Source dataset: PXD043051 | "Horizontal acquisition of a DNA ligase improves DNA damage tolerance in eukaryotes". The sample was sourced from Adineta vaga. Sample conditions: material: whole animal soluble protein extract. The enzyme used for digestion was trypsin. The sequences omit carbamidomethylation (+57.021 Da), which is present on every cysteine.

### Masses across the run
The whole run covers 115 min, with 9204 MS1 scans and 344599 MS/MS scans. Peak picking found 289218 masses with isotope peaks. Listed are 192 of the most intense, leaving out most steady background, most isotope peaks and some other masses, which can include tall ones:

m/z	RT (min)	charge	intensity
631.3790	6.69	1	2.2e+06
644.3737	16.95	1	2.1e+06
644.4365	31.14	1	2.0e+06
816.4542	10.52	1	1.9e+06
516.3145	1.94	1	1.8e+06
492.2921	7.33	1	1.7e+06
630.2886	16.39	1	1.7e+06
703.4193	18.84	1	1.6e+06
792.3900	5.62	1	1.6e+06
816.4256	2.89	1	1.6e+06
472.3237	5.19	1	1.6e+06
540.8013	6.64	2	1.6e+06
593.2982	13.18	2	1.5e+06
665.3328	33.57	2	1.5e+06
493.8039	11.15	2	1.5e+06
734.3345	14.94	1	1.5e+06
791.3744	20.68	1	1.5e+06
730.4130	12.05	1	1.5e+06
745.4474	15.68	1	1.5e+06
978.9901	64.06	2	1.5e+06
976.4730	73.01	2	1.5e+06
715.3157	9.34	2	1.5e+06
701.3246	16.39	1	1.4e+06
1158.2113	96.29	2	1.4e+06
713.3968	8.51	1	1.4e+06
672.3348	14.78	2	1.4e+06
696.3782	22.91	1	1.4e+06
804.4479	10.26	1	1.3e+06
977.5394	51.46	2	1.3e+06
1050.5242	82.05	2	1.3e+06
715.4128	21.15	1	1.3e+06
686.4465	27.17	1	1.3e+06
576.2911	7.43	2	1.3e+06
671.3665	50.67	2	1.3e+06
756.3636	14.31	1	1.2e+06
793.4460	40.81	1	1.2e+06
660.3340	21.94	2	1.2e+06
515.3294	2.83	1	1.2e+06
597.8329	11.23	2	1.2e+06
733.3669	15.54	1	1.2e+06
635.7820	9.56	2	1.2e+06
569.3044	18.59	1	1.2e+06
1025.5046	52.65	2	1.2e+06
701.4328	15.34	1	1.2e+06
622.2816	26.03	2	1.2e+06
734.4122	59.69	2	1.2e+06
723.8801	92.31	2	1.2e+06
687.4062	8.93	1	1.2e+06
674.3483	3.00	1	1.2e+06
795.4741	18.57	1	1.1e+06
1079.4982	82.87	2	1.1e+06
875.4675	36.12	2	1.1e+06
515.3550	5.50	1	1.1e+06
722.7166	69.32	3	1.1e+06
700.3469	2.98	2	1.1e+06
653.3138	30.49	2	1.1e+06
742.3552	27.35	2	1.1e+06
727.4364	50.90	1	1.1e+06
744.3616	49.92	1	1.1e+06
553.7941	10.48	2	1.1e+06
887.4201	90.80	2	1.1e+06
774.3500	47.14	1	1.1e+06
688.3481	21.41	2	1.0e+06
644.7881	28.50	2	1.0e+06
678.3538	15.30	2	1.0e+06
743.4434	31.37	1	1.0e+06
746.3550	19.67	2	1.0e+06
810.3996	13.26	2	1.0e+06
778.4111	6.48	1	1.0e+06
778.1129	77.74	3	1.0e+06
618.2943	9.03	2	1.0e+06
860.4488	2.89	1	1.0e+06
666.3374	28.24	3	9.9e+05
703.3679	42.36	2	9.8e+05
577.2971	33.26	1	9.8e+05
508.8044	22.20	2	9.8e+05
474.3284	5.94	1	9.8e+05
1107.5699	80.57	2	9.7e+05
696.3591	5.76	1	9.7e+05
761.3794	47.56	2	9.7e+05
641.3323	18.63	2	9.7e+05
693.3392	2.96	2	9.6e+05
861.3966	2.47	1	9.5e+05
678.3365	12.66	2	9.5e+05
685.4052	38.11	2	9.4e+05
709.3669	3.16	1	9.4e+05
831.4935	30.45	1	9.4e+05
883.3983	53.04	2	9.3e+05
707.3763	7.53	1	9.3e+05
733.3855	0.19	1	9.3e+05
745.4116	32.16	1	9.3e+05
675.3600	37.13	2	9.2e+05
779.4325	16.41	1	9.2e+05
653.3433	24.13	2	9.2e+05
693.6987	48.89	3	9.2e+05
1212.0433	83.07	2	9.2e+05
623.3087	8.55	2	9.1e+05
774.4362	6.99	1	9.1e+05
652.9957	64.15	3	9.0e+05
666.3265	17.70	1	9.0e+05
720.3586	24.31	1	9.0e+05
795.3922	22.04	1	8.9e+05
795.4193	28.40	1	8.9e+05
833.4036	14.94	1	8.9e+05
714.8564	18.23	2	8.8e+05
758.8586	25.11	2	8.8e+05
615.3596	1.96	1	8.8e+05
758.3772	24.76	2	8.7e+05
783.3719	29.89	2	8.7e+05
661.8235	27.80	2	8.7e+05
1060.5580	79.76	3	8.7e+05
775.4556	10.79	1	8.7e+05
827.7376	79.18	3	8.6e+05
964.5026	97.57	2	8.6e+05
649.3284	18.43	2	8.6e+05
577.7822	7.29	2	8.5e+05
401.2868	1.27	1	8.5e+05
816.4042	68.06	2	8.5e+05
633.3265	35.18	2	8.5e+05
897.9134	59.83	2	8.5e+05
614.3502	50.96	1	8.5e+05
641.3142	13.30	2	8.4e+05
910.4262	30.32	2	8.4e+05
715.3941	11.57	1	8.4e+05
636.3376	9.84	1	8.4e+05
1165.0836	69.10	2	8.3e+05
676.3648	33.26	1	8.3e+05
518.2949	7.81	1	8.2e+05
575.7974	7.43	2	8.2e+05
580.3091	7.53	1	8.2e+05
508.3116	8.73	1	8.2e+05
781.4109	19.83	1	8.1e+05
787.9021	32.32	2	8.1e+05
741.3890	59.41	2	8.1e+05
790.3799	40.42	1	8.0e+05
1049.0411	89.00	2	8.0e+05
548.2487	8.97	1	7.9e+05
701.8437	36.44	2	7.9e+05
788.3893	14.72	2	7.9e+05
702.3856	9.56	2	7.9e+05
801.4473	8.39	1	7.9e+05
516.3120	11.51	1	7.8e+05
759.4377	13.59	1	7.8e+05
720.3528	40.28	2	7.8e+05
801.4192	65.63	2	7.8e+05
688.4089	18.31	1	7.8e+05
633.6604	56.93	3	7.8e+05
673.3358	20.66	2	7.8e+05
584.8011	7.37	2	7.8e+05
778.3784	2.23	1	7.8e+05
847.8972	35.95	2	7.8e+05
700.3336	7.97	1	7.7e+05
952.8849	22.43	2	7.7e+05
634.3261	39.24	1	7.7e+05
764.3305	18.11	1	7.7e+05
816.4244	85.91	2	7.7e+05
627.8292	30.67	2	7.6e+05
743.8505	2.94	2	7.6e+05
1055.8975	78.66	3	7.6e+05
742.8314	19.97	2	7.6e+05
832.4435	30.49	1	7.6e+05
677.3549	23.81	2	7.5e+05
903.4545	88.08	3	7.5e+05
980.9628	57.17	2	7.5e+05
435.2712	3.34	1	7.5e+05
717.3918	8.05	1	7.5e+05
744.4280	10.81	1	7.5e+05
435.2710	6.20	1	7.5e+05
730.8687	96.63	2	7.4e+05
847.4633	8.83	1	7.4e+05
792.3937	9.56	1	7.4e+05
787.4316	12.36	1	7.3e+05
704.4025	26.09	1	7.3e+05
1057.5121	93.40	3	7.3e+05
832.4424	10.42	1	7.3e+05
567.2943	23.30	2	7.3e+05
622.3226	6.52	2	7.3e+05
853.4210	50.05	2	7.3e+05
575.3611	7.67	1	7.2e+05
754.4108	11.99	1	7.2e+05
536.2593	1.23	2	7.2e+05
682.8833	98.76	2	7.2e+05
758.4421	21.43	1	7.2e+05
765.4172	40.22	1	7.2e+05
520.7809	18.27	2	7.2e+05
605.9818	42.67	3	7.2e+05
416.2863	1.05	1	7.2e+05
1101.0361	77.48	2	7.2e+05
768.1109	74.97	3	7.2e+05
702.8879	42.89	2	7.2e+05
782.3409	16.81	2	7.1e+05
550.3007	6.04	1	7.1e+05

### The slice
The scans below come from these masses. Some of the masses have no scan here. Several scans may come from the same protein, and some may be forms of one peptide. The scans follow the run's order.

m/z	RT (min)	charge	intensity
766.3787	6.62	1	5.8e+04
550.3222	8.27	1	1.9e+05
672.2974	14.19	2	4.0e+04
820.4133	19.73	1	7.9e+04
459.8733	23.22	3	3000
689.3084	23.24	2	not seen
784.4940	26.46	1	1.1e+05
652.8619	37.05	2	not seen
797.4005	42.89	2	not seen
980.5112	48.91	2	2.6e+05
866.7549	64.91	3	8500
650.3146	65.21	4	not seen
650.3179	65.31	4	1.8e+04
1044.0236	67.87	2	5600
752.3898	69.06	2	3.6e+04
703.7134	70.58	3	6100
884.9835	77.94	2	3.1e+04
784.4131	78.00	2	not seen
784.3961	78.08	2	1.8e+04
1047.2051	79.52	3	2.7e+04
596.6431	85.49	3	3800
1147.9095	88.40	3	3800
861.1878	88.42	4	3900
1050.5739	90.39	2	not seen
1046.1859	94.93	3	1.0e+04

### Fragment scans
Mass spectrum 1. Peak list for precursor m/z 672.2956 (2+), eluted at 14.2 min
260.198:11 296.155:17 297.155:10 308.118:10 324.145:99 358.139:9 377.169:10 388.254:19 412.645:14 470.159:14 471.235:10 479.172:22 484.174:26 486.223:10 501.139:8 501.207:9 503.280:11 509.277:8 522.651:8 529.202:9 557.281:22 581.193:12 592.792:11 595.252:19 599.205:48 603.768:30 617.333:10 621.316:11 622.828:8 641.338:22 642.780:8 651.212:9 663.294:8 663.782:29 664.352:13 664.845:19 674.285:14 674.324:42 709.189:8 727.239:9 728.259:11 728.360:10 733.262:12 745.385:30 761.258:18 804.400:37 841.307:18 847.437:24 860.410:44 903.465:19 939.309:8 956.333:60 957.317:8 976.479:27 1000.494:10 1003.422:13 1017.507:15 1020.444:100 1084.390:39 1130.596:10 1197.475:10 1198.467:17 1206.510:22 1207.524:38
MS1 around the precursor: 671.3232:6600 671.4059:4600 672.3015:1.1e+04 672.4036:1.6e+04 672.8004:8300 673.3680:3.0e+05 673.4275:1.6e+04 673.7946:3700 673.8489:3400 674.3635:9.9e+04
Hits:
  HWCDQNDQLK (confidence 0.99)
Source protein: Mannosyl-oligosaccharide glucosidase (EDS130_LOCUS5305, A0A813TB07, Adineta ricciae)
Identified fragments: y2 260.198, a2 296.155, b2 324.145, DQN internal 358.139, y3 388.254, b6-17^2 412.645, b7-17^2 470.159, b3 484.174, y4 503.280, b4-18 581.193, y9-17^2 595.252, b4 599.205, y9^2 603.768, y5 617.333, precursor-18^2 663.294, precursor-17^2 663.782, y6-17 728.360, y6 745.385, b6 841.307, y7 860.410, b7-17 939.309, b7 956.333, y8-17 1003.422, y8 1020.444, b8 1084.390, b9 1197.475, y9 1206.510

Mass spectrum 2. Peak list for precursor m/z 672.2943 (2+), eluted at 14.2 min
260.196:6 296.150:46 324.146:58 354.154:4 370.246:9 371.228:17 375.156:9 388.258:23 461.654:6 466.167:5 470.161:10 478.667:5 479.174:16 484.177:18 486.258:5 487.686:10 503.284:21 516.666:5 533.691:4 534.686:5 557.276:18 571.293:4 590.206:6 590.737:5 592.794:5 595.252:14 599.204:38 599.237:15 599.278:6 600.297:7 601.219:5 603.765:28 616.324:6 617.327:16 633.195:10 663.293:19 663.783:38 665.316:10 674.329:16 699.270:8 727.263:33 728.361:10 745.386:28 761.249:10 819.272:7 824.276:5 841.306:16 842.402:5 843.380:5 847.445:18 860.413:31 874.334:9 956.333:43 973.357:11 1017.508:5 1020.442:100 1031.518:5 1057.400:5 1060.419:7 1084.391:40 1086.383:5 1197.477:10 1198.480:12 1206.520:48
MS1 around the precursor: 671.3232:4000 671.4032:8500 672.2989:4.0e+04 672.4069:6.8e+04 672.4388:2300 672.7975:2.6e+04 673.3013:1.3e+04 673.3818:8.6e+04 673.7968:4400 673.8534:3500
Same precursor as scan 1 and at about the same time. Recurring here: that scan's y3, y4, y5, y6, y7, y8, y9 and y9^2.
Hits:
  HWCDQNDQLK (confidence 0.99)
Source protein: Mannosyl-oligosaccharide glucosidase (EDS130_LOCUS5305, A0A813TB07, Adineta ricciae)
Identified fragments: y2 260.196, a2 296.150, b2 324.146, y3-18 370.246, y3-17 371.228, y3 388.258, b3-18 466.167, b7-17^2 470.161, b7^2 478.667, b3 484.177, y4-17 486.258, y4 503.284, b8-18^2 533.691, WCDQ internal 590.206, y9-17^2 595.252, b4 599.204, b9^2 599.237, y5-17 600.297, y9^2 603.765, y5 617.327, precursor-18^2 663.293, precursor-17^2 663.783, a5 699.270, b5 727.263, y6-17 728.361, y6 745.386, b6-17 824.276, b6 841.306, y7-18 842.402, y7-17 843.380, y7 860.413, b7 956.333, y8 1020.442, b8 1084.391, b9 1197.477, b9 isotope 1198.480, y9 1206.520

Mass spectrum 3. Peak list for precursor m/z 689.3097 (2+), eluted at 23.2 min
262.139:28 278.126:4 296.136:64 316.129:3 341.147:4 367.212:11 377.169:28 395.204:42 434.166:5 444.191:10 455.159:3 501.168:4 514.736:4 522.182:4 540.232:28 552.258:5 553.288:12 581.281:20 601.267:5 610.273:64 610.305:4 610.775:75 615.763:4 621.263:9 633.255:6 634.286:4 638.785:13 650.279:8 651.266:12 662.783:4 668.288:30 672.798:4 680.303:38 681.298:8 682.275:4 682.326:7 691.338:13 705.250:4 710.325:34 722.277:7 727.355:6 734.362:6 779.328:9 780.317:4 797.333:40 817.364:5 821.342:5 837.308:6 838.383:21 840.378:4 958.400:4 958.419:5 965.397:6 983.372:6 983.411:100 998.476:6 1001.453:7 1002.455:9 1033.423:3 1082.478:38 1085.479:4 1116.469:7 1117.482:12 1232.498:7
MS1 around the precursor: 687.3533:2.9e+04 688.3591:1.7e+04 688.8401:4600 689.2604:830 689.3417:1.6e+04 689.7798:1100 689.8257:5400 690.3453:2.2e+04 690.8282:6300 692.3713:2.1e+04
Hits:
  TGHVWEQYDDK (confidence 0.99)
Source protein: a variant or close relative of Mannosyl-oligosaccharide glucosidase (EDS130_LOCUS5305, A0A813TB07, Adineta ricciae)
Identified fragments: y2 262.139, b3-18 278.126, b3 296.136, WE internal 316.129, a4 367.212, y3 377.169, b4 395.204, WEQ internal 444.191, QYDD internal 522.182, y4 540.232, HVWE internal 552.258, a5 553.288, b5 581.281, y9-18^2 601.267, y9^2 610.273, y9^2 isotope 610.775, y10^2 638.785, y5-18 650.279, y5-17 651.266, y5 668.288, precursor-18^2 680.303, b6 710.325, y6-18 779.328, y6 797.333, b7 838.383, y7-18 965.397, y7 983.411, b8 1001.453, y8 1082.478, b9 1116.469

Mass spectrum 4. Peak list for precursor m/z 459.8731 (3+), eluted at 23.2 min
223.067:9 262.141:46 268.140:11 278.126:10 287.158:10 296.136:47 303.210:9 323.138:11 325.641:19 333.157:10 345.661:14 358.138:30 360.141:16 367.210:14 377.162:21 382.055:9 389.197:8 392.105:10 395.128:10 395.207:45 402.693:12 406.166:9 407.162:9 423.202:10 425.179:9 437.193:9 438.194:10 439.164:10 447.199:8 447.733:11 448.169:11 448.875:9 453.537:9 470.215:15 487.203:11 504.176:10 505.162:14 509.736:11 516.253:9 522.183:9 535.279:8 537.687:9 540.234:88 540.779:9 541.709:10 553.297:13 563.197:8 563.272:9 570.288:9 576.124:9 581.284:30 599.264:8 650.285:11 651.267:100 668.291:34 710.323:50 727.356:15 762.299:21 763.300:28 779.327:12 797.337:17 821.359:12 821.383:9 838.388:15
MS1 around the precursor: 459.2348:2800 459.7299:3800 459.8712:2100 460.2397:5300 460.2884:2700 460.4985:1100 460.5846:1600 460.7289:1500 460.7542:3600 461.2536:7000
Same neutral mass as scan 3, at another charge and at about the same time. Recurring here: scan 3's b5, b6, b7, y2, y3, y4, y5 and y6.
Hits:
  TGHVWEQYDDK (confidence 0.99)
Source protein: a variant or close relative of Mannosyl-oligosaccharide glucosidase (EDS130_LOCUS5305, A0A813TB07, Adineta ricciae)
Identified fragments: y2 262.141, a3 268.140, b3-18 278.126, b3 296.136, y5-18^2 325.641, y3-17 360.141, a4 367.210, y3 377.162, b4 395.207, QYDD internal 522.183, y4 540.234, b5-18 563.272, b5 581.284, y5-18 650.285, y5-17 651.267, y5 668.291, b6 710.323, y6-18 779.327, y6 797.337, b7-17 821.359, b7 838.388

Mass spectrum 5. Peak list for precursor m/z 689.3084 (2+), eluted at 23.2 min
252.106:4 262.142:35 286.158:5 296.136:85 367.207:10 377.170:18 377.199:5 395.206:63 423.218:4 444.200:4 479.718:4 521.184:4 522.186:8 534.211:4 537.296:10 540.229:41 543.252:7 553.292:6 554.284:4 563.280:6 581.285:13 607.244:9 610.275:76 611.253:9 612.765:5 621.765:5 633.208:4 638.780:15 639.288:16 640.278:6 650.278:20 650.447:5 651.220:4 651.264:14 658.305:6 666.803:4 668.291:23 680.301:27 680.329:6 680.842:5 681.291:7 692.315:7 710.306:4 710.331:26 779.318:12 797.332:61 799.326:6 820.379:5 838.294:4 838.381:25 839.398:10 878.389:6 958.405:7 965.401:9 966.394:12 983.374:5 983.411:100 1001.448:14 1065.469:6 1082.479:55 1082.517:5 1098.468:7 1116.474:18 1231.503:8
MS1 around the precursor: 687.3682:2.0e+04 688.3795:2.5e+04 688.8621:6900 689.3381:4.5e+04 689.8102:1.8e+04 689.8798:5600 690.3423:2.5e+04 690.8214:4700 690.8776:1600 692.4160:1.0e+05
Same precursor as scan 3 and at about the same time. Shared peaks include that scan's y3, y4, y5, y6, y7, y8, y9^2 and y10^2.
Hits:
  TGHVWEQYDDK (confidence 0.99)
Source protein: a variant or close relative of Mannosyl-oligosaccharide glucosidase (EDS130_LOCUS5305, A0A813TB07, Adineta ricciae)
Identified fragments: y2 262.142, b3 296.136, a4 367.207, y3 377.170, b4-18 377.199, b4 395.206, QYDD internal 522.186, y4 540.229, a5 553.292, b5-18 563.280, b5 581.285, b10-18^2 607.244, y9^2 610.275, y10^2 638.780, y10^2 isotope 639.288, y5-18 650.278, y5-17 651.264, y5 668.291, precursor-18^2 680.301, b6-18 692.315, b6 710.331, y6-18 779.318, y6 797.332, b7-18 820.379, b7 838.381, y7-18 965.401, y7-17 966.394, y7 983.411, b8 1001.448, y8-17 1065.469, y8 1082.479, b9-18 1098.468, b9 1116.474, b10 1231.503

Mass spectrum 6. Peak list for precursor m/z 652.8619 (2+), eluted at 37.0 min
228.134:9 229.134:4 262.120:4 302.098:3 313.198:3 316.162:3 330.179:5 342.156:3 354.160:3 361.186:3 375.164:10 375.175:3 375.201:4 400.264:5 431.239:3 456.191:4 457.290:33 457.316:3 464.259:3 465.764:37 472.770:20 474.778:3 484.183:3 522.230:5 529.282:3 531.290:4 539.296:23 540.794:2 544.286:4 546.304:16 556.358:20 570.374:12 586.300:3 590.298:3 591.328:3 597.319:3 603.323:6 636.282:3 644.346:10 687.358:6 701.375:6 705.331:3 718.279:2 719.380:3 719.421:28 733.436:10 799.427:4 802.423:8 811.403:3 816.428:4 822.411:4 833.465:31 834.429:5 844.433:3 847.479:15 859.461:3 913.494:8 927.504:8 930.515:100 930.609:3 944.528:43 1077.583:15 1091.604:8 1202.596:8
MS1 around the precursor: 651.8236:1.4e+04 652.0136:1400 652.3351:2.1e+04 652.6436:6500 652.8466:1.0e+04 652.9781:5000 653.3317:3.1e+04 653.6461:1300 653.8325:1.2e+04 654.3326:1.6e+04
Hits:
  INFPNYVGRPK (confidence 0.99)
Source protein: a variant or close relative of Mannosyl-oligosaccharide glucosidase (EDS130_LOCUS5305, A0A813TB07, Adineta ricciae)
Identified fragments: b2 228.134, NF internal 262.120, VGR internal 313.198, b3 375.201, y3 400.264, y4 457.290, y8^2 465.764, b9^2 531.290, y9^2 539.296, y5 556.358, b5 586.300, precursor-17^2 644.346, PNYVGR internal 687.358, y6 719.421, y7-17 816.428, y7 833.465, y8-17 913.494, y8 930.515, y9 1077.583

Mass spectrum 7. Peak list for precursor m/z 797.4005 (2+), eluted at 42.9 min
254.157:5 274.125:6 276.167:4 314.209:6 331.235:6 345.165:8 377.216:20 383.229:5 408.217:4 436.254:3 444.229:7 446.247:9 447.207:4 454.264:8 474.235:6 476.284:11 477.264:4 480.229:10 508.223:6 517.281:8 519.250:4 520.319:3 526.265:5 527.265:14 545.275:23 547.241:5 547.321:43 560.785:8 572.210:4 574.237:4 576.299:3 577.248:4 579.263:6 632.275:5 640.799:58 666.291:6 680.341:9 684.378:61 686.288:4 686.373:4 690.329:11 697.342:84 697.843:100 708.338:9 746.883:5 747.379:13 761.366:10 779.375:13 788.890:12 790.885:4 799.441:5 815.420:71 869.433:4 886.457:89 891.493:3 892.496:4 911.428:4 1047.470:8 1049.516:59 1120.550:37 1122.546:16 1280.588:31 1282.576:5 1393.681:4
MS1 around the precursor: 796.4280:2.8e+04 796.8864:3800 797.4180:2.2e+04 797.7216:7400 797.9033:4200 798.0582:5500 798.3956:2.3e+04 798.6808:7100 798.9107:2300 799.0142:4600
Hits:
  TVLCAYAMHAVTTR (confidence 0.99)
Source protein: DUF2252 domain-containing protein (EDS130_LOCUS5060, A0A815MER0, Adineta ricciae)
Identified fragments: y2 276.167, b3 314.209, y3 377.216, y7^2 408.217, VLCA internal 444.229, a4 446.247, b4 474.235, y4 476.284, LCAY internal 508.223, a5 517.281, b5-18 527.265, b5 545.275, y5 547.321, y10^2 560.785, y11-17^2 632.275, y11^2 640.799, a6 680.341, y6 684.378, b6-18 690.329, y12^2 697.342, y12^2 isotope 697.843, b6 708.338, y13^2 746.883, b7-18 761.366, b7 779.375, precursor-17^2 788.890, y7 815.420, y8-17 869.433, y8 886.457, b9 1047.470, y9 1049.516, y10 1120.550, y11 1280.588, y12 1393.681

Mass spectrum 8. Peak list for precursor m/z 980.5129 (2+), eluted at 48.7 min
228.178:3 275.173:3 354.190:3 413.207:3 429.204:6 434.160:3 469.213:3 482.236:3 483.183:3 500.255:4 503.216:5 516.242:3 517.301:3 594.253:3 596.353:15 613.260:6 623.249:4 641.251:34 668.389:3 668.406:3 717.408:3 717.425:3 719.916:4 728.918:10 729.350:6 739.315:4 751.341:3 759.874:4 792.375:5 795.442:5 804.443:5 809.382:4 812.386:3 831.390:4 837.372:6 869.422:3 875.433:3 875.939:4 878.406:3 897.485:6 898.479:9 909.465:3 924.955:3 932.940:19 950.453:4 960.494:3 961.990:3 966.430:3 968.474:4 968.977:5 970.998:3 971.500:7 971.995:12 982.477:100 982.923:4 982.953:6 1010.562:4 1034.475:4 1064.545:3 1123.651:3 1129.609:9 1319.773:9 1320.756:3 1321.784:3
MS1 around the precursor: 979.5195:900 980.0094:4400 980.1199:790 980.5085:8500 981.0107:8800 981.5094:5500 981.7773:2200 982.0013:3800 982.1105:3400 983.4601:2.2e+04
Hits:
  SASEEHPVLLTEAPLNPR (confidence 0.90)
Source protein: a variant or close relative of Mannosyl-oligosaccharide glucosidase (EDS130_LOCUS5305, A0A813TB07, Adineta ricciae)
Identified fragments: SEEH internal 483.183, y5 596.353, a6 613.260, b6-18 623.249, b6 641.251, y13-18^2 719.916, y13^2 728.918, a8 809.382, b8 837.372, y8 897.485, b9 950.453, precursor-18^2 971.500, precursor-17^2 971.995, y9 1010.562, y10 1123.651, y12 1319.773

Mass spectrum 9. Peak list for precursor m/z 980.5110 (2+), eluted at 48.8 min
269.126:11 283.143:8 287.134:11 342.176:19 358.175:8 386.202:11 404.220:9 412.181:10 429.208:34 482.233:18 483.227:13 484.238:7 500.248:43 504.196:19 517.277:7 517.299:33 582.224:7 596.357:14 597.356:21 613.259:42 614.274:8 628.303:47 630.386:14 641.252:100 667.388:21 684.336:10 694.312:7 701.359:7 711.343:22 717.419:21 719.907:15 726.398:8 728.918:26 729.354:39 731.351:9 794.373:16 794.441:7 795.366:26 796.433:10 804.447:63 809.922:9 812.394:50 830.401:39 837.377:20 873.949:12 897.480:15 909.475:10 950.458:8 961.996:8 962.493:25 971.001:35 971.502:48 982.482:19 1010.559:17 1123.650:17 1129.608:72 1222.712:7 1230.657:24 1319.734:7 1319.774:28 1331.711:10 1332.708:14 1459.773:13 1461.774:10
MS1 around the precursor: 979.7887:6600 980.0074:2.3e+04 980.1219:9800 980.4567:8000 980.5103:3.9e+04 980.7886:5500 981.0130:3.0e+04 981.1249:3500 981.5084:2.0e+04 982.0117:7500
The same precursor as scan 8 and at about the same time. Recurring here: scan 8's b8, b9, y5, y8, y9, y10, y12 and y13^2.
Hits:
  SASEEHPVLLTEAPLNPR (confidence 0.99)
Source protein: a variant or close relative of Mannosyl-oligosaccharide glucosidase (EDS130_LOCUS5305, A0A813TB07, Adineta ricciae)
Identified fragments: b5 504.196, y5 596.357, a6 613.259, b6 641.252, y6 667.388, y13-18^2 719.907, y13^2 728.918, y7 796.433, b8 837.377, y8 897.480, b9 950.458, precursor-18^2 971.502, y9 1010.559, y10 1123.650, y11 1222.712, y12 1319.774

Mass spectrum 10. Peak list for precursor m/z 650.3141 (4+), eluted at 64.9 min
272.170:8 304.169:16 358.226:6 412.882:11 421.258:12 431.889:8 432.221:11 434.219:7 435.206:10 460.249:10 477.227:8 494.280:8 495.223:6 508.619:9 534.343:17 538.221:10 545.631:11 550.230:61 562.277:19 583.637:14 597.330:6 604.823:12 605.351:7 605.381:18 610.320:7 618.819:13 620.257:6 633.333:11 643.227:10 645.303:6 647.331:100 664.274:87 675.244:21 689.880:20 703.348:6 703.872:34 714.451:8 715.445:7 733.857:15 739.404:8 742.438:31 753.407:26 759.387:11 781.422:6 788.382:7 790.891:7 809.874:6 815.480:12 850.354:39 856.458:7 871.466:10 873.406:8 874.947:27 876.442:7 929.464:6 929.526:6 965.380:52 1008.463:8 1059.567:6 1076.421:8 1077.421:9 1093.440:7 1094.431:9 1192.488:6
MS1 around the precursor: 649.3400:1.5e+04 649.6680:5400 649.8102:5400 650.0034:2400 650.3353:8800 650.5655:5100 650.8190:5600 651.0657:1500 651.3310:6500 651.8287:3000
Hits:
  GLLHIAHPMEHGIVQDWNDMER (confidence 0.99)
Source protein: a variant or close relative of Mannosyl-oligosaccharide glucosidase (EDS130_LOCUS5305, A0A813TB07, Adineta ricciae)
Identified fragments: b11^3 412.882, b4 421.258, b12^3 431.889, b12^3 isotope 432.221, y3 435.206, b5 534.343, y8-18^2 538.221, y4 550.230, b16^3 583.637, b6 605.381, b11^2 618.819, b12^2 647.331, y5 664.274, b13^2 703.872, b7 742.438, b14^2 753.407, y6 850.354, b16^2 874.947, y7 965.380, y8-17 1076.421, y8-17 isotope 1077.421, y8 1093.440

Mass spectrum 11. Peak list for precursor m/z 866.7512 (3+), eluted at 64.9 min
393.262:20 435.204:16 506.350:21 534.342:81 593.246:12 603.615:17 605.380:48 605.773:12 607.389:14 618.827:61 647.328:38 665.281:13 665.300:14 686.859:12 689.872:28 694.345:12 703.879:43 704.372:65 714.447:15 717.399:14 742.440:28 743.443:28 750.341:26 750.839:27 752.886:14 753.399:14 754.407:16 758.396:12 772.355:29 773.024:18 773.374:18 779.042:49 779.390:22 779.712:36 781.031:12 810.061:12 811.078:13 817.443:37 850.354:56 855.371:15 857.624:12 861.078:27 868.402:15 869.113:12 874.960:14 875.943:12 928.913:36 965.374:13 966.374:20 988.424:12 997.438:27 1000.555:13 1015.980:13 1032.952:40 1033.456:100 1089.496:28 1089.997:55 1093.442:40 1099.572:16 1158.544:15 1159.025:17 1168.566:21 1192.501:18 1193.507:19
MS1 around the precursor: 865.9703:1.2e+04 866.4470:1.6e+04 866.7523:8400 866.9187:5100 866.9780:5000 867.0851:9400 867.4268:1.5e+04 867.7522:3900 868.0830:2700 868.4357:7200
The same neutral mass as scan 10, in a different charge state and at about the same time. The peaks in common include scan 10's b12^2, b13^2, b14^2, b16^2, y3, y6, y7 and y8.
Hits:
  GLLHIAHPMEHGIVQDWNDMER (confidence 0.99)
Source protein: a variant or close relative of Mannosyl-oligosaccharide glucosidase (EDS130_LOCUS5305, A0A813TB07, Adineta ricciae)
Identified fragments: y3 435.204, a5 506.350, b5 534.342, b6 605.380, b11^2 618.827, b12^2 647.328, b13^2 703.879, a7 714.447, b7 742.440, y12^2 750.341, y12^2 isotope 750.839, b14^2 753.399, y19^3 772.355, b15^2 817.443, y6 850.354, precursor-17^3 861.078, b16^2 874.960, y15^2 928.913, y7 965.374, y16-18^2 988.424, y16^2 997.438, y17^2 1032.952, y18^2 1089.496, y18^2 isotope 1089.997, y8 1093.442, b10 1099.572, y9 1192.501, y9 isotope 1193.507

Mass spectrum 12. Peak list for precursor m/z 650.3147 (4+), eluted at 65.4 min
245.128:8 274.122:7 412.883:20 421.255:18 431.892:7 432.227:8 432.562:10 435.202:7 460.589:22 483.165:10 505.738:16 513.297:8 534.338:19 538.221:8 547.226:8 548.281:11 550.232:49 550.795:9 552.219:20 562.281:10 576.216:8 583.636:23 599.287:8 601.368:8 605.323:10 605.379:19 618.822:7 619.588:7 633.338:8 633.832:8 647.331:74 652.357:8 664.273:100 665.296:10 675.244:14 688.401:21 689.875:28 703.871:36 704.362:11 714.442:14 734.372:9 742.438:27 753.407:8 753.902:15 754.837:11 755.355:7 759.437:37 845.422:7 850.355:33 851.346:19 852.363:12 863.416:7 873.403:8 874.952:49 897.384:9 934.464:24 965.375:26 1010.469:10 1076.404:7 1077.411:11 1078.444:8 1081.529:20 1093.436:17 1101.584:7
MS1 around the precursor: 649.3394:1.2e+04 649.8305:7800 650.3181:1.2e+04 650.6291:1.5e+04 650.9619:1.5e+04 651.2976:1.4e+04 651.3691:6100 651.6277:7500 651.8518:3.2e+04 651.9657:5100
Same neutral mass as scan 11, in a different charge state and at about the same time. Recurring here: scan 11's b12^2, b13^2, b14^2, b16^2, y3, y6, y7 and y8.
Hits:
  GLLHIAHPMEHGIVQDWNDMER (confidence 0.99)
Source protein: a variant or close relative of Mannosyl-oligosaccharide glucosidase (EDS130_LOCUS5305, A0A813TB07, Adineta ricciae)
Identified fragments: b11^3 412.883, b4 421.255, b12^3 431.892, b12^3 isotope 432.227, b12^3 2nd isotope 432.562, y3 435.202, b5 534.338, y8-18^2 538.221, y8^2 547.226, y4 550.232, b16^3 583.636, b6 605.379, b11^2 618.822, b12^2 647.331, y5 664.273, y16^3 665.296, b13^2 703.871, a7 714.442, b7 742.438, b14^2 753.407, y6 850.355, b16^2 874.952, y7 965.375, y8-17 1076.404, y8 1093.436

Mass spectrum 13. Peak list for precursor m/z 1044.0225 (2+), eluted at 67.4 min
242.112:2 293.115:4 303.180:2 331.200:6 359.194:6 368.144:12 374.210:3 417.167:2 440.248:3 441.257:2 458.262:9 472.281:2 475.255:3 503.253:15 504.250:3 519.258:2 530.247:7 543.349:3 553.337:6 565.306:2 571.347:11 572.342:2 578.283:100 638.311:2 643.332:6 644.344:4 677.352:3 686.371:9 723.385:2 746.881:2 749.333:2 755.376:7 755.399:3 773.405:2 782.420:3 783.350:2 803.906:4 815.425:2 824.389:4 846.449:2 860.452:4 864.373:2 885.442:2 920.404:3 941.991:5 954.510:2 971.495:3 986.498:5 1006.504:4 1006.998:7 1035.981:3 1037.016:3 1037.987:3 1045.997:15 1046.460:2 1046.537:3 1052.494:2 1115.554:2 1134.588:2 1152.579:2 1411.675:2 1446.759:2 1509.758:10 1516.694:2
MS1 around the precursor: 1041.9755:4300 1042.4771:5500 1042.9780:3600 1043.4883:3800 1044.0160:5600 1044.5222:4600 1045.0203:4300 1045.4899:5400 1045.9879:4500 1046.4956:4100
Hits:
  TTGVVLDSGDGVTHAVPIYEG (confidence 0.99)
Source protein: Mannosyl-oligosaccharide glucosidase (EDS130_LOCUS5305, A0A813TB07, Adineta ricciae)
Identified fragments: b3-18 242.112, YE internal 293.115, a4 331.200, b4 359.194, y3 368.144, PIY internal 374.210, b5-18 440.248, b5 458.262, PIYE internal 503.253, a6 543.349, b6-18 553.337, b6 571.347, y5 578.283, y6 677.352, b7 686.371, b16^2 755.376, b8-18 755.399, b8 773.405, b17^2 803.906, b18^2 860.452, y8 885.442, b19^2 941.991, y9 986.498, b20^2 1006.504, b20^2 isotope 1006.998, b16 1509.758, y15 1516.694

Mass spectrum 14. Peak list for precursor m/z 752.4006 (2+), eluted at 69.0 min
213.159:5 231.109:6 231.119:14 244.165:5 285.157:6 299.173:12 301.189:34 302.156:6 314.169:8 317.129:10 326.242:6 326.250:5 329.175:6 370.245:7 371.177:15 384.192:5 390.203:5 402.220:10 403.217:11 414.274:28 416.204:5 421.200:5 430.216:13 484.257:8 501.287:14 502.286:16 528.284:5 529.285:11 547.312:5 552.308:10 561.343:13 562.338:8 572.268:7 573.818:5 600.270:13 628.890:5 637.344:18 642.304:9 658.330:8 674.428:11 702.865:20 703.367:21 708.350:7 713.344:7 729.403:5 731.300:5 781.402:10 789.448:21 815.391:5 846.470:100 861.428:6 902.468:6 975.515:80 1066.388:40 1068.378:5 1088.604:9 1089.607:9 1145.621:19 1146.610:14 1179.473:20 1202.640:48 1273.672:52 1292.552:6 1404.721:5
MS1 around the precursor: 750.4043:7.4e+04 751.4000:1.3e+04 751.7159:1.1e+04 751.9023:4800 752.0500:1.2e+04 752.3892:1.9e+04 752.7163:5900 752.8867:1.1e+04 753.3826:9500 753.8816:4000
Hits:
  VMAGGLEGDIFIGPK (confidence 0.99)
Source protein: a variant or close relative of Mannosyl-oligosaccharide glucosidase (EDS130_LOCUS5305, A0A813TB07, Adineta ricciae)
Identified fragments: b2 231.119, y2 244.165, AGGL internal 299.173, y3 301.189, b3 302.156, MAGG internal 317.129, y4 414.274, b5 416.204, a6 501.287, b6 529.285, y5 561.343, y13^2 637.344, b7 658.330, y6 674.428, y14^2 702.865, y14^2 isotope 703.367, y7 789.448, y8 846.470, y9 975.515, y10 1088.604, y10 isotope 1089.607, y11 1145.621, y12 1202.640, y13 1273.672, y14 1404.721

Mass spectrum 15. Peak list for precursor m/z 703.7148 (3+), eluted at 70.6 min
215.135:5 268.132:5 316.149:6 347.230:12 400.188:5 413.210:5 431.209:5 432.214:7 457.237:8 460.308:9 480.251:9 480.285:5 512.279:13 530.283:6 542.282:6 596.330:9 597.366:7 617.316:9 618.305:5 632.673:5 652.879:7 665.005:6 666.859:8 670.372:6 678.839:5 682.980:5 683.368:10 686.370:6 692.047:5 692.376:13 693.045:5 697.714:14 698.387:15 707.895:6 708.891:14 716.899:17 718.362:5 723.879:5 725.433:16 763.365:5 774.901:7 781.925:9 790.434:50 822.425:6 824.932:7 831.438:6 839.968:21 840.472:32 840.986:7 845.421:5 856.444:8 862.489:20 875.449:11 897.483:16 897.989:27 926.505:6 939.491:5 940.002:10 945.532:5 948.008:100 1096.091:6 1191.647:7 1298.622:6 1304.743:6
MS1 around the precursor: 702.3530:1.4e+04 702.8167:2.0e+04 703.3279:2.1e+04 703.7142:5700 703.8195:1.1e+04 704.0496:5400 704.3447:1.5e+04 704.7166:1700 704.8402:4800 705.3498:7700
Hits:
  TLTDVFQLDTIHQHILSK (confidence 0.99)
Source protein: Mannosyl-oligosaccharide glucosidase (EDS130_LOCUS5305, A0A813TB07, Adineta ricciae)
Identified fragments: b2 215.135, TDV internal 316.149, y3 347.230, b4-18 413.210, b4 431.209, y4 460.308, b5-18 512.279, b5 530.283, y10^2 596.330, y5 597.366, y11^2 652.879, precursor-18^3 697.714, y12-18^2 707.895, y12^2 716.899, y6 725.433, y13-17^2 781.925, y13^2 790.434, y14^2 839.968, y14^2 isotope 840.472, y7 862.489, y15^2 897.483, y15^2 isotope 897.989, y16-17^2 939.491, y16^2 948.008, y10 1191.647, y11 1304.743

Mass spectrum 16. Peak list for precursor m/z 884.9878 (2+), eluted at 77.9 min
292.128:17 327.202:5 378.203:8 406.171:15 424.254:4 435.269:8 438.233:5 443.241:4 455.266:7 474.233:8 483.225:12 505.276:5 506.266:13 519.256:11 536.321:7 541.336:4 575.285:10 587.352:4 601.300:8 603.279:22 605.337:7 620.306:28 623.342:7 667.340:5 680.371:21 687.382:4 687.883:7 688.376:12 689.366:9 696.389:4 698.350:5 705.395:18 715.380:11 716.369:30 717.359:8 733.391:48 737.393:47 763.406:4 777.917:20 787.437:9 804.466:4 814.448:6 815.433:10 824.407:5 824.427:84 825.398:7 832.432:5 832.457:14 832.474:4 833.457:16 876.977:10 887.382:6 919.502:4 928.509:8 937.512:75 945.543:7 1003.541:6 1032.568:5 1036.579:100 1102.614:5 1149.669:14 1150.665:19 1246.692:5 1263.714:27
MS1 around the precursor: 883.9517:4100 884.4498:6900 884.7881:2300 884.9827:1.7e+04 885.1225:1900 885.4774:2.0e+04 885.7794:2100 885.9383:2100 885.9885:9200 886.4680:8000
Hits:
  TLYQNIVLSGGSTLFR (confidence 0.99)
Source protein: Mannosyl-oligosaccharide glucosidase (EDS130_LOCUS5305, A0A813TB07, Adineta ricciae)
Identified fragments: YQ internal 292.128, NIV internal 327.202, b3 378.203, YQN internal 406.171, y3 435.269, b4 506.266, LYQN internal 519.256, y4 536.321, b5-17 603.279, y5-18 605.337, b5 620.306, y5 623.342, y6 680.371, y13-18^2 687.382, y13-17^2 687.883, y13^2 696.389, a6 705.395, b6-18 715.380, b6-17 716.369, b6 733.391, y7 737.393, y14^2 777.917, a7 804.466, b7-18 814.448, b7-17 815.433, y8 824.427, b7 832.457, y9-18 919.502, b8-17 928.509, y9 937.512, b8 945.543, b9 1032.568, y10 1036.579, y11 1149.669, y11 isotope 1150.665, y12-17 1246.692, y12 1263.714
Probably mixed in: YGYVIAVTSLDNIGVGK/2 at m/z 884.98, with b4 483.225, y6 587.352, y10 1003.541, y11 1102.614

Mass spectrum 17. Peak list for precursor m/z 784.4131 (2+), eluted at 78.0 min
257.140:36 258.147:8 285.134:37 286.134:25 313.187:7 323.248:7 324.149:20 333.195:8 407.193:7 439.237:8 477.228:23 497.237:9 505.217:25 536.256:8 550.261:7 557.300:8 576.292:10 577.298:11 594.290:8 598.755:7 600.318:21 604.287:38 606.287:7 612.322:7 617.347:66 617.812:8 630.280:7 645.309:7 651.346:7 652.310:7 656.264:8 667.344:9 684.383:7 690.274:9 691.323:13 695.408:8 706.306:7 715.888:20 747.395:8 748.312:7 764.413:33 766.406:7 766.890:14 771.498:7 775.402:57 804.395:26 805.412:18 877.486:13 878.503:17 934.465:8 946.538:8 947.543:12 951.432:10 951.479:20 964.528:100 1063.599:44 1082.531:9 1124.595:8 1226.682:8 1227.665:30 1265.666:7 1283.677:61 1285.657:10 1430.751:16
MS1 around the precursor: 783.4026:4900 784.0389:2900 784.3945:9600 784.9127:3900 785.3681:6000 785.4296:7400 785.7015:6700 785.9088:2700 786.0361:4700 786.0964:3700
Hits:
  HFGYVSLFPLMTR (confidence 0.99)
Source protein: Mannosyl-oligosaccharide glucosidase (EDS130_LOCUS5305, A0A813TB07, Adineta ricciae)
Identified fragments: a2 257.140, b2 285.134, b3-18 324.149, GYVS internal 407.193, a4 477.228, b4 505.217, a5 576.292, y5-17 600.318, b5 604.287, y5 617.347, b6 691.323, y12^2 715.888, y6-17 747.395, y6 764.413, precursor-18^2 775.402, b7 804.395, y7 877.486, b8 951.479, y8 964.528, y9 1063.599, y10 1226.682, y11-18 1265.666, y11 1283.677, y12 1430.751

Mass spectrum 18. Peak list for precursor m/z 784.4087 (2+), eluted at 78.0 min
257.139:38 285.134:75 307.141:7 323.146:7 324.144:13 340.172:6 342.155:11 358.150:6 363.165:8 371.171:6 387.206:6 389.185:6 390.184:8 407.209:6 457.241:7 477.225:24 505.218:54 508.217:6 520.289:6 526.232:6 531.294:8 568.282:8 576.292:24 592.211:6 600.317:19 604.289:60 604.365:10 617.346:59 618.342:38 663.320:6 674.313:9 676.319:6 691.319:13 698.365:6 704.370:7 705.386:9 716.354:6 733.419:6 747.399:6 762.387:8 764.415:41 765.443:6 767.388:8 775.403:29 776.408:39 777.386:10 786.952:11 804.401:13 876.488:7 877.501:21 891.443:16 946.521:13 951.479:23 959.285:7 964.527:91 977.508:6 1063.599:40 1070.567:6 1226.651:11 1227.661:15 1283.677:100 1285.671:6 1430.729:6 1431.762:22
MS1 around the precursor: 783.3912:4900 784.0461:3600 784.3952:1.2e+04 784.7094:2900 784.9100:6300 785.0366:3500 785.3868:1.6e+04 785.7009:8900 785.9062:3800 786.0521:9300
Same precursor as scan 17 and at about the same time. Shared peaks include that scan's b8, y5, y6, y7, y8, y9, y11 and y12.
Hits:
  HFGYVSLFPLMTR (confidence 0.99)
Source protein: Mannosyl-oligosaccharide glucosidase (EDS130_LOCUS5305, A0A813TB07, Adineta ricciae)
Identified fragments: a2 257.139, b2 285.134, b3-18 324.144, b3 342.155, y3-17 390.184, y3 407.209, a4 477.225, b4 505.218, y4 520.289, a5 576.292, y5-17 600.317, b5 604.289, y5 617.346, a6 663.320, b6 691.319, y6-17 747.399, y6 764.415, precursor-18^2 775.403, a7 776.408, b7 804.401, y7 877.501, y8-18 946.521, b8 951.479, y8 964.527, y9 1063.599, y10 1226.651, y10 isotope 1227.661, y11 1283.677, y12 1430.729

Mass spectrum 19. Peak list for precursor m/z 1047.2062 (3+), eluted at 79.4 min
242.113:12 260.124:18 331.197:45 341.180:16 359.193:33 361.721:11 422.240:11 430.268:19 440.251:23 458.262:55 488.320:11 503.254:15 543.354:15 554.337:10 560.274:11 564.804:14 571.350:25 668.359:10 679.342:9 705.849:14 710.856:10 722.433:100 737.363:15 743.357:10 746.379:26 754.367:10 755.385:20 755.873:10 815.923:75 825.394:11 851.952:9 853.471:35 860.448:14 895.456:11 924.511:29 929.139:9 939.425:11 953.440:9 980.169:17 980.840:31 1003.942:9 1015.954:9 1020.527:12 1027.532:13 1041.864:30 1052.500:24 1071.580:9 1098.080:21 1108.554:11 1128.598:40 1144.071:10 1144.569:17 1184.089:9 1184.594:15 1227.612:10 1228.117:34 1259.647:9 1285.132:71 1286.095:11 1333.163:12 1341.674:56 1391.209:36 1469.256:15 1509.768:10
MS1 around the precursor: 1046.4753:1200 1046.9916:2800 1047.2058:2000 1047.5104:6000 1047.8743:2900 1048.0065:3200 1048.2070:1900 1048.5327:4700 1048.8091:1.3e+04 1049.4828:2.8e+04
Against scan 13, this peptide measures about 1052.57 Da heavier. The peaks in common include that scan's b4, b5, b6, b16, b16^2 and b18^2.
Hits:
  TTGVVLDSGDGVTHAVPIYEGFAMPHSILR (confidence 0.99)
Source protein: Mannosyl-oligosaccharide glucosidase (EDS130_LOCUS5305, A0A813TB07, Adineta ricciae)
Identified fragments: b3-18 242.113, b3 260.124, a4 331.197, b4-18 341.180, b4 359.193, y6^2 361.721, a5 430.268, b5-18 440.251, b5 458.262, y4 488.320, PIYE internal 503.254, a6 543.354, PIYEG internal 560.274, y10^2 564.804, b6 571.350, b7-18 668.359, b15^2 705.849, y12^2 710.856, y6 722.433, b16-18^2 746.379, b16^2 755.385, y14^2 815.923, y7 853.471, b18^2 860.448, y8 924.511, y9 1071.580, y20^2 1098.080, b22^2 1108.554, y10 1128.598, b23^2 1144.071, b23^2 isotope 1144.569, y22^2 1184.089, b13-18 1184.594, y23^2 1227.612, y24^2 1285.132, y25-17^2 1333.163, y25^2 1341.674, y26^2 1391.209, y28^2 1469.256, b16 1509.768

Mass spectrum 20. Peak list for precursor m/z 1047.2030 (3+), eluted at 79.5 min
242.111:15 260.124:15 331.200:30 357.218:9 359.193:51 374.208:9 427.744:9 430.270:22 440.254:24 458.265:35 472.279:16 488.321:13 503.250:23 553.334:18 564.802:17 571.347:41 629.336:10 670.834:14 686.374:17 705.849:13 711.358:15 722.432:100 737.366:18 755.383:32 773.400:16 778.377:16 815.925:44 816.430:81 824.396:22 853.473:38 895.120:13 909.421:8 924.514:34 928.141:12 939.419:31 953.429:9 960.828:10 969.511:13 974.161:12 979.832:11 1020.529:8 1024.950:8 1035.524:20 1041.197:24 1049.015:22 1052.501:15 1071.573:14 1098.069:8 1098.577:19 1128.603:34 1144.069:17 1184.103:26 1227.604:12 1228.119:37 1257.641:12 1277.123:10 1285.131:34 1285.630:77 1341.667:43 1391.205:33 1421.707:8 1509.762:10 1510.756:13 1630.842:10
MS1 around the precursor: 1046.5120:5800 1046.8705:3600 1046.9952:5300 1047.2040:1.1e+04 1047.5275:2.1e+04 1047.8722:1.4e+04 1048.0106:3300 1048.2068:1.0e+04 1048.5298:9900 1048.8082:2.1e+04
Same precursor as scan 19 and at about the same time. The peaks in common include that scan's y10^2, y14^2, y20^2, y22^2, y23^2, y24^2, y25^2 and y26^2.
Hits:
  TTGVVLDSGDGVTHAVPIYEGFAMPHSILR (confidence 0.99)
Source protein: Mannosyl-oligosaccharide glucosidase (EDS130_LOCUS5305, A0A813TB07, Adineta ricciae)
Identified fragments: b3-18 242.111, b3 260.124, a4 331.200, b4 359.193, PIY internal 374.208, a5 430.270, b5-18 440.254, b5 458.265, y4 488.321, PIYE internal 503.250, b6-18 553.334, y10^2 564.802, b6 571.347, b7 686.374, b15^2 705.849, y6 722.432, b16^2 755.383, b8 773.400, y14^2 815.925, y14^2 isotope 816.430, y7 853.473, y8 924.514, y27^3 960.828, y17^2 969.511, y28^3 979.832, precursor-18^3 1041.197, y9 1071.573, y20^2 1098.069, y20^2 isotope 1098.577, y10 1128.603, b23^2 1144.069, y22^2 1184.103, y23^2 1227.604, y11 1257.641, y24^2 1285.131, y24^2 isotope 1285.630, y25^2 1341.667, y26^2 1391.205, b16 1509.762, y29-18^2 1510.756, y14 1630.842

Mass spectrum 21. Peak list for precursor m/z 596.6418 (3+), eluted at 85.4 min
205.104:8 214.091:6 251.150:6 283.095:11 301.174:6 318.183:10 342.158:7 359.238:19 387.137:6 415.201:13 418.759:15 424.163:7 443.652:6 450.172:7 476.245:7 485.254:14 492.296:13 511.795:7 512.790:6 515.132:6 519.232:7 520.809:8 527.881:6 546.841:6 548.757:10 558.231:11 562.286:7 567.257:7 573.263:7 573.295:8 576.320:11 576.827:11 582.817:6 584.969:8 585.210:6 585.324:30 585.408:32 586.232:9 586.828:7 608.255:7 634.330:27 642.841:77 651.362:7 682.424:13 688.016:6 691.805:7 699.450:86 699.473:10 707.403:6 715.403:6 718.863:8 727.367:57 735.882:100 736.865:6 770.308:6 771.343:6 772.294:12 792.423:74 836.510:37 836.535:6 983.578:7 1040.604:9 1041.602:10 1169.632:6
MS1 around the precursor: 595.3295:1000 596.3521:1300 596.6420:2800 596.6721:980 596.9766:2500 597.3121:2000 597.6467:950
Hits:
  GFLWDEGFHNLLIAR (confidence 0.90)
Source protein: Mannosyl-oligosaccharide glucosidase (EDS130_LOCUS5305, A0A813TB07, Adineta ricciae)
Identified fragments: b3 318.183, GFH internal 342.158, y3 359.238, LWD internal 415.201, y7^2 418.759, y8^2 492.296, y9^2 520.809, y10-18^2 576.320, y10-18^2 isotope 576.827, y10^2 585.324, y5 585.408, y11-17^2 634.330, y11^2 642.841, y6-17 682.424, y6 699.450, y12-17^2 727.367, y12^2 735.882, y13^2 792.423, y7 836.510, y8 983.578, y9 1040.604, y9 isotope 1041.602, y10 1169.632

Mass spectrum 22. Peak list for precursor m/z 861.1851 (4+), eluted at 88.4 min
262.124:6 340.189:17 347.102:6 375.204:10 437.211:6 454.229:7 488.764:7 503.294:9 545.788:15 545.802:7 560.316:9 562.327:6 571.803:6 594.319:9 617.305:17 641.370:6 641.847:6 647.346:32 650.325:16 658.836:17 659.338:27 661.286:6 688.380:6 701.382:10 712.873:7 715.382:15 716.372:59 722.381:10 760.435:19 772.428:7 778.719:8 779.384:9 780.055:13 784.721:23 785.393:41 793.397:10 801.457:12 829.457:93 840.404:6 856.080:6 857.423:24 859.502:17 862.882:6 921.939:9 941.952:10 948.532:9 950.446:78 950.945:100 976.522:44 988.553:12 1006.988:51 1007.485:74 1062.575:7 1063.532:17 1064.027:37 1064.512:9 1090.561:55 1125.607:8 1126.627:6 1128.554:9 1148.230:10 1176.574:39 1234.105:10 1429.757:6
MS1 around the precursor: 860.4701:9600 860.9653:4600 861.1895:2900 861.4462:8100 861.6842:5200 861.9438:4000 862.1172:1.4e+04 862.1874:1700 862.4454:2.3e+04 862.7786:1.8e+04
Hits:
  YRAPEVLFNPELIGEECEGIHEVLSGSIQR (confidence 0.99)
Source protein: Mannosyl-oligosaccharide glucosidase (EDS130_LOCUS5305, A0A813TB07, Adineta ricciae)
Identified fragments: PEL internal 340.189, CEG internal 347.102, LFN internal 375.204, NPEL internal 454.229, b8^2 488.764, y4 503.294, b9^2 545.788, y5 560.316, b10^2 594.319, b5 617.305, y6 647.346, b11-17^2 650.325, b11^2 658.836, b11^2 isotope 659.338, a6 688.380, y13^2 712.873, b12^2 715.382, b6 716.372, y7 760.435, y21^3 784.721, a7 801.457, b7 829.457, y15^2 857.423, y8 859.502, y16^2 921.939, a8 948.532, y17^2 950.446, y17^2 isotope 950.945, b8 976.522, y9 988.553, y18^2 1006.988, y18^2 isotope 1007.485, a9 1062.575, y19^2 1063.532, y19^2 isotope 1064.027, b9 1090.561, y10 1125.607, y21^2 1176.574, b12 1429.757

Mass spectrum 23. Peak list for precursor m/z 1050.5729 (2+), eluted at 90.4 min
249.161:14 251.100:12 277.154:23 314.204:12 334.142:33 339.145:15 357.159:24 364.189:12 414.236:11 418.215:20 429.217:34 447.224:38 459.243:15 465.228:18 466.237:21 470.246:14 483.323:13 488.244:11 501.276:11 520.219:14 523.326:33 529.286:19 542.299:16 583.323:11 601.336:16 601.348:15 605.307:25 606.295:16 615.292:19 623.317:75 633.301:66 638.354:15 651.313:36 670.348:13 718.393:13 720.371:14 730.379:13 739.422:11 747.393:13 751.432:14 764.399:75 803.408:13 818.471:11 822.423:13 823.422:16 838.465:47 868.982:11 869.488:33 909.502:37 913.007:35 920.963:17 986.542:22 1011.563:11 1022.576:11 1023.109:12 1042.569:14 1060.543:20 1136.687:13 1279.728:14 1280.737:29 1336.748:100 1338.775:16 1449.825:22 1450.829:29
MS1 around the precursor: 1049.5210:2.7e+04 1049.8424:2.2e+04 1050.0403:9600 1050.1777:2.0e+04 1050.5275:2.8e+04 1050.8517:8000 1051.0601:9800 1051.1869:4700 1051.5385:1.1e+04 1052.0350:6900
Hits:
  LYSTWIGGSILASLDTFKK (confidence 0.99)
Source protein: Mannosyl-oligosaccharide glucosidase (EDS130_LOCUS5305, A0A813TB07, Adineta ricciae)
Identified fragments: a2 249.161, b2 277.154, b3 364.189, b4-18 447.224, b4 465.228, y4 523.326, a5 623.317, b5-18 633.301, y5 638.354, b5 651.313, y6 751.432, b6 764.399, b7-18 803.408, y15^2 818.471, y7 838.465, y16^2 868.982, y8 909.502, y9 1022.576, b10-18 1060.543, y12 1279.728, y13 1336.748, y14 1449.825, y14 isotope 1450.829

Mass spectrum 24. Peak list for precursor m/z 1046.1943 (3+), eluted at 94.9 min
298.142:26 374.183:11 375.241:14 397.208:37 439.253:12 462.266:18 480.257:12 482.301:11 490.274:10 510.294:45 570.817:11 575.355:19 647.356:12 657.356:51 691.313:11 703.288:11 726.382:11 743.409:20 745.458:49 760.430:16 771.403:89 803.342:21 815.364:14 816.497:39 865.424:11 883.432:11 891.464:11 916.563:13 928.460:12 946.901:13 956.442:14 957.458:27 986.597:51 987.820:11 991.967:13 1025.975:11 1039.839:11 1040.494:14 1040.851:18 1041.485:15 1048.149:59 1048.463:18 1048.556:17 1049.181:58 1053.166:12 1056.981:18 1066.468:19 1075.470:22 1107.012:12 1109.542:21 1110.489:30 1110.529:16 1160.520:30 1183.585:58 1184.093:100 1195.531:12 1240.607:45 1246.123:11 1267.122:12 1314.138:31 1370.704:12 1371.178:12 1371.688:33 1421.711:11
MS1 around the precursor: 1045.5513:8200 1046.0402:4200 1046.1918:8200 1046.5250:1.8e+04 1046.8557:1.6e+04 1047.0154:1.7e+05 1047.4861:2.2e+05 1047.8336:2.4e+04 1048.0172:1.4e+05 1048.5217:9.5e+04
Hits:
  APEVLFNPELIGEECEGIHEILSGSIQR (confidence 0.90)
Source protein: a variant or close relative of Mannosyl-oligosaccharide glucosidase (EDS130_LOCUS5305, A0A813TB07, Adineta ricciae)
Identified fragments: b3 298.142, b4 397.208, PEVL internal 439.253, a5 482.301, b5 510.294, y6 647.356, b6 657.356, y7-17 743.409, y7 760.430, b7 771.403, y17^2 957.458, y21^2 1183.585, y21^2 isotope 1184.093, y22^2 1240.607, y23^2 1314.138, y24^2 1370.704, y13-17 1421.711

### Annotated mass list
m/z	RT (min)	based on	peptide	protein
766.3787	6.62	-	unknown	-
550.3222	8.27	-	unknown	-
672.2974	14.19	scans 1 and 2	HWCDQNDQLK	Mannosyl-oligosaccharide glucosidase (A0A813TB07)
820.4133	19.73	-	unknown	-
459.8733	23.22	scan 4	TGHVWEQYDDK	a variant or close relative of Mannosyl-oligosaccharide glucosidase (A0A813TB07)
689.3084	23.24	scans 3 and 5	TGHVWEQYDDK	a variant or close relative of Mannosyl-oligosaccharide glucosidase (A0A813TB07)
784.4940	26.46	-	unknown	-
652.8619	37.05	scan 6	INFPNYVGRPK	a variant or close relative of Mannosyl-oligosaccharide glucosidase (A0A813TB07)
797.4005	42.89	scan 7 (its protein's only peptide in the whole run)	TVLCAYAMHAVTTR	DUF2252 domain-containing protein (A0A815MER0) (rests on one peptide)
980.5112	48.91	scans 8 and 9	SASEEHPVLLTEAPLNPR	a variant or close relative of Mannosyl-oligosaccharide glucosidase (A0A813TB07)
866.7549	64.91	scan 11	GLLHIAHPMEHGIVQDWNDMER	a variant or close relative of Mannosyl-oligosaccharide glucosidase (A0A813TB07)
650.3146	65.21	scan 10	GLLHIAHPMEHGIVQDWNDMER	a variant or close relative of Mannosyl-oligosaccharide glucosidase (A0A813TB07)
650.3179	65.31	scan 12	GLLHIAHPMEHGIVQDWNDMER	a variant or close relative of Mannosyl-oligosaccharide glucosidase (A0A813TB07)
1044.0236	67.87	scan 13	TTGVVLDSGDGVTHAVPIYEG	Mannosyl-oligosaccharide glucosidase (A0A813TB07)
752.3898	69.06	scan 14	VMAGGLEGDIFIGPK	a variant or close relative of Mannosyl-oligosaccharide glucosidase (A0A813TB07)
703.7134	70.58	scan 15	TLTDVFQLDTIHQHILSK	Mannosyl-oligosaccharide glucosidase (A0A813TB07)
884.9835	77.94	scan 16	TLYQNIVLSGGSTLFR	Mannosyl-oligosaccharide glucosidase (A0A813TB07)
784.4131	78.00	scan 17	HFGYVSLFPLMTR	Mannosyl-oligosaccharide glucosidase (A0A813TB07)
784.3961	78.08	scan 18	HFGYVSLFPLMTR	Mannosyl-oligosaccharide glucosidase (A0A813TB07)
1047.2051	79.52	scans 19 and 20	TTGVVLDSGDGVTHAVPIYEGFAMPHSILR	Mannosyl-oligosaccharide glucosidase (A0A813TB07)
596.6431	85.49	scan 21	GFLWDEGFHNLLIAR	Mannosyl-oligosaccharide glucosidase (A0A813TB07)
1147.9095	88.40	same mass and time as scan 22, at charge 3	YRAPEVLFNPELIGEECEGIHEVLSGSIQR	Mannosyl-oligosaccharide glucosidase (A0A813TB07)
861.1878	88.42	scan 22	YRAPEVLFNPELIGEECEGIHEVLSGSIQR	Mannosyl-oligosaccharide glucosidase (A0A813TB07)
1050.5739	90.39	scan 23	LYSTWIGGSILASLDTFKK	Mannosyl-oligosaccharide glucosidase (A0A813TB07)
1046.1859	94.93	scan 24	APEVLFNPELIGEECEGIHEILSGSIQR	a variant or close relative of Mannosyl-oligosaccharide glucosidase (A0A813TB07)

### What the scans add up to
- Scans 1, 2, 3, 4, 5, 6, 8, 9, 10, 11, 12, 13, 14, 15, 16, 17, 18, 19, 20, 21, 22, 23 and 24: 15 peptides of Mannosyl-oligosaccharide glucosidase (EDS130_LOCUS5305, A0A813TB07, Adineta ricciae) or of its close relatives.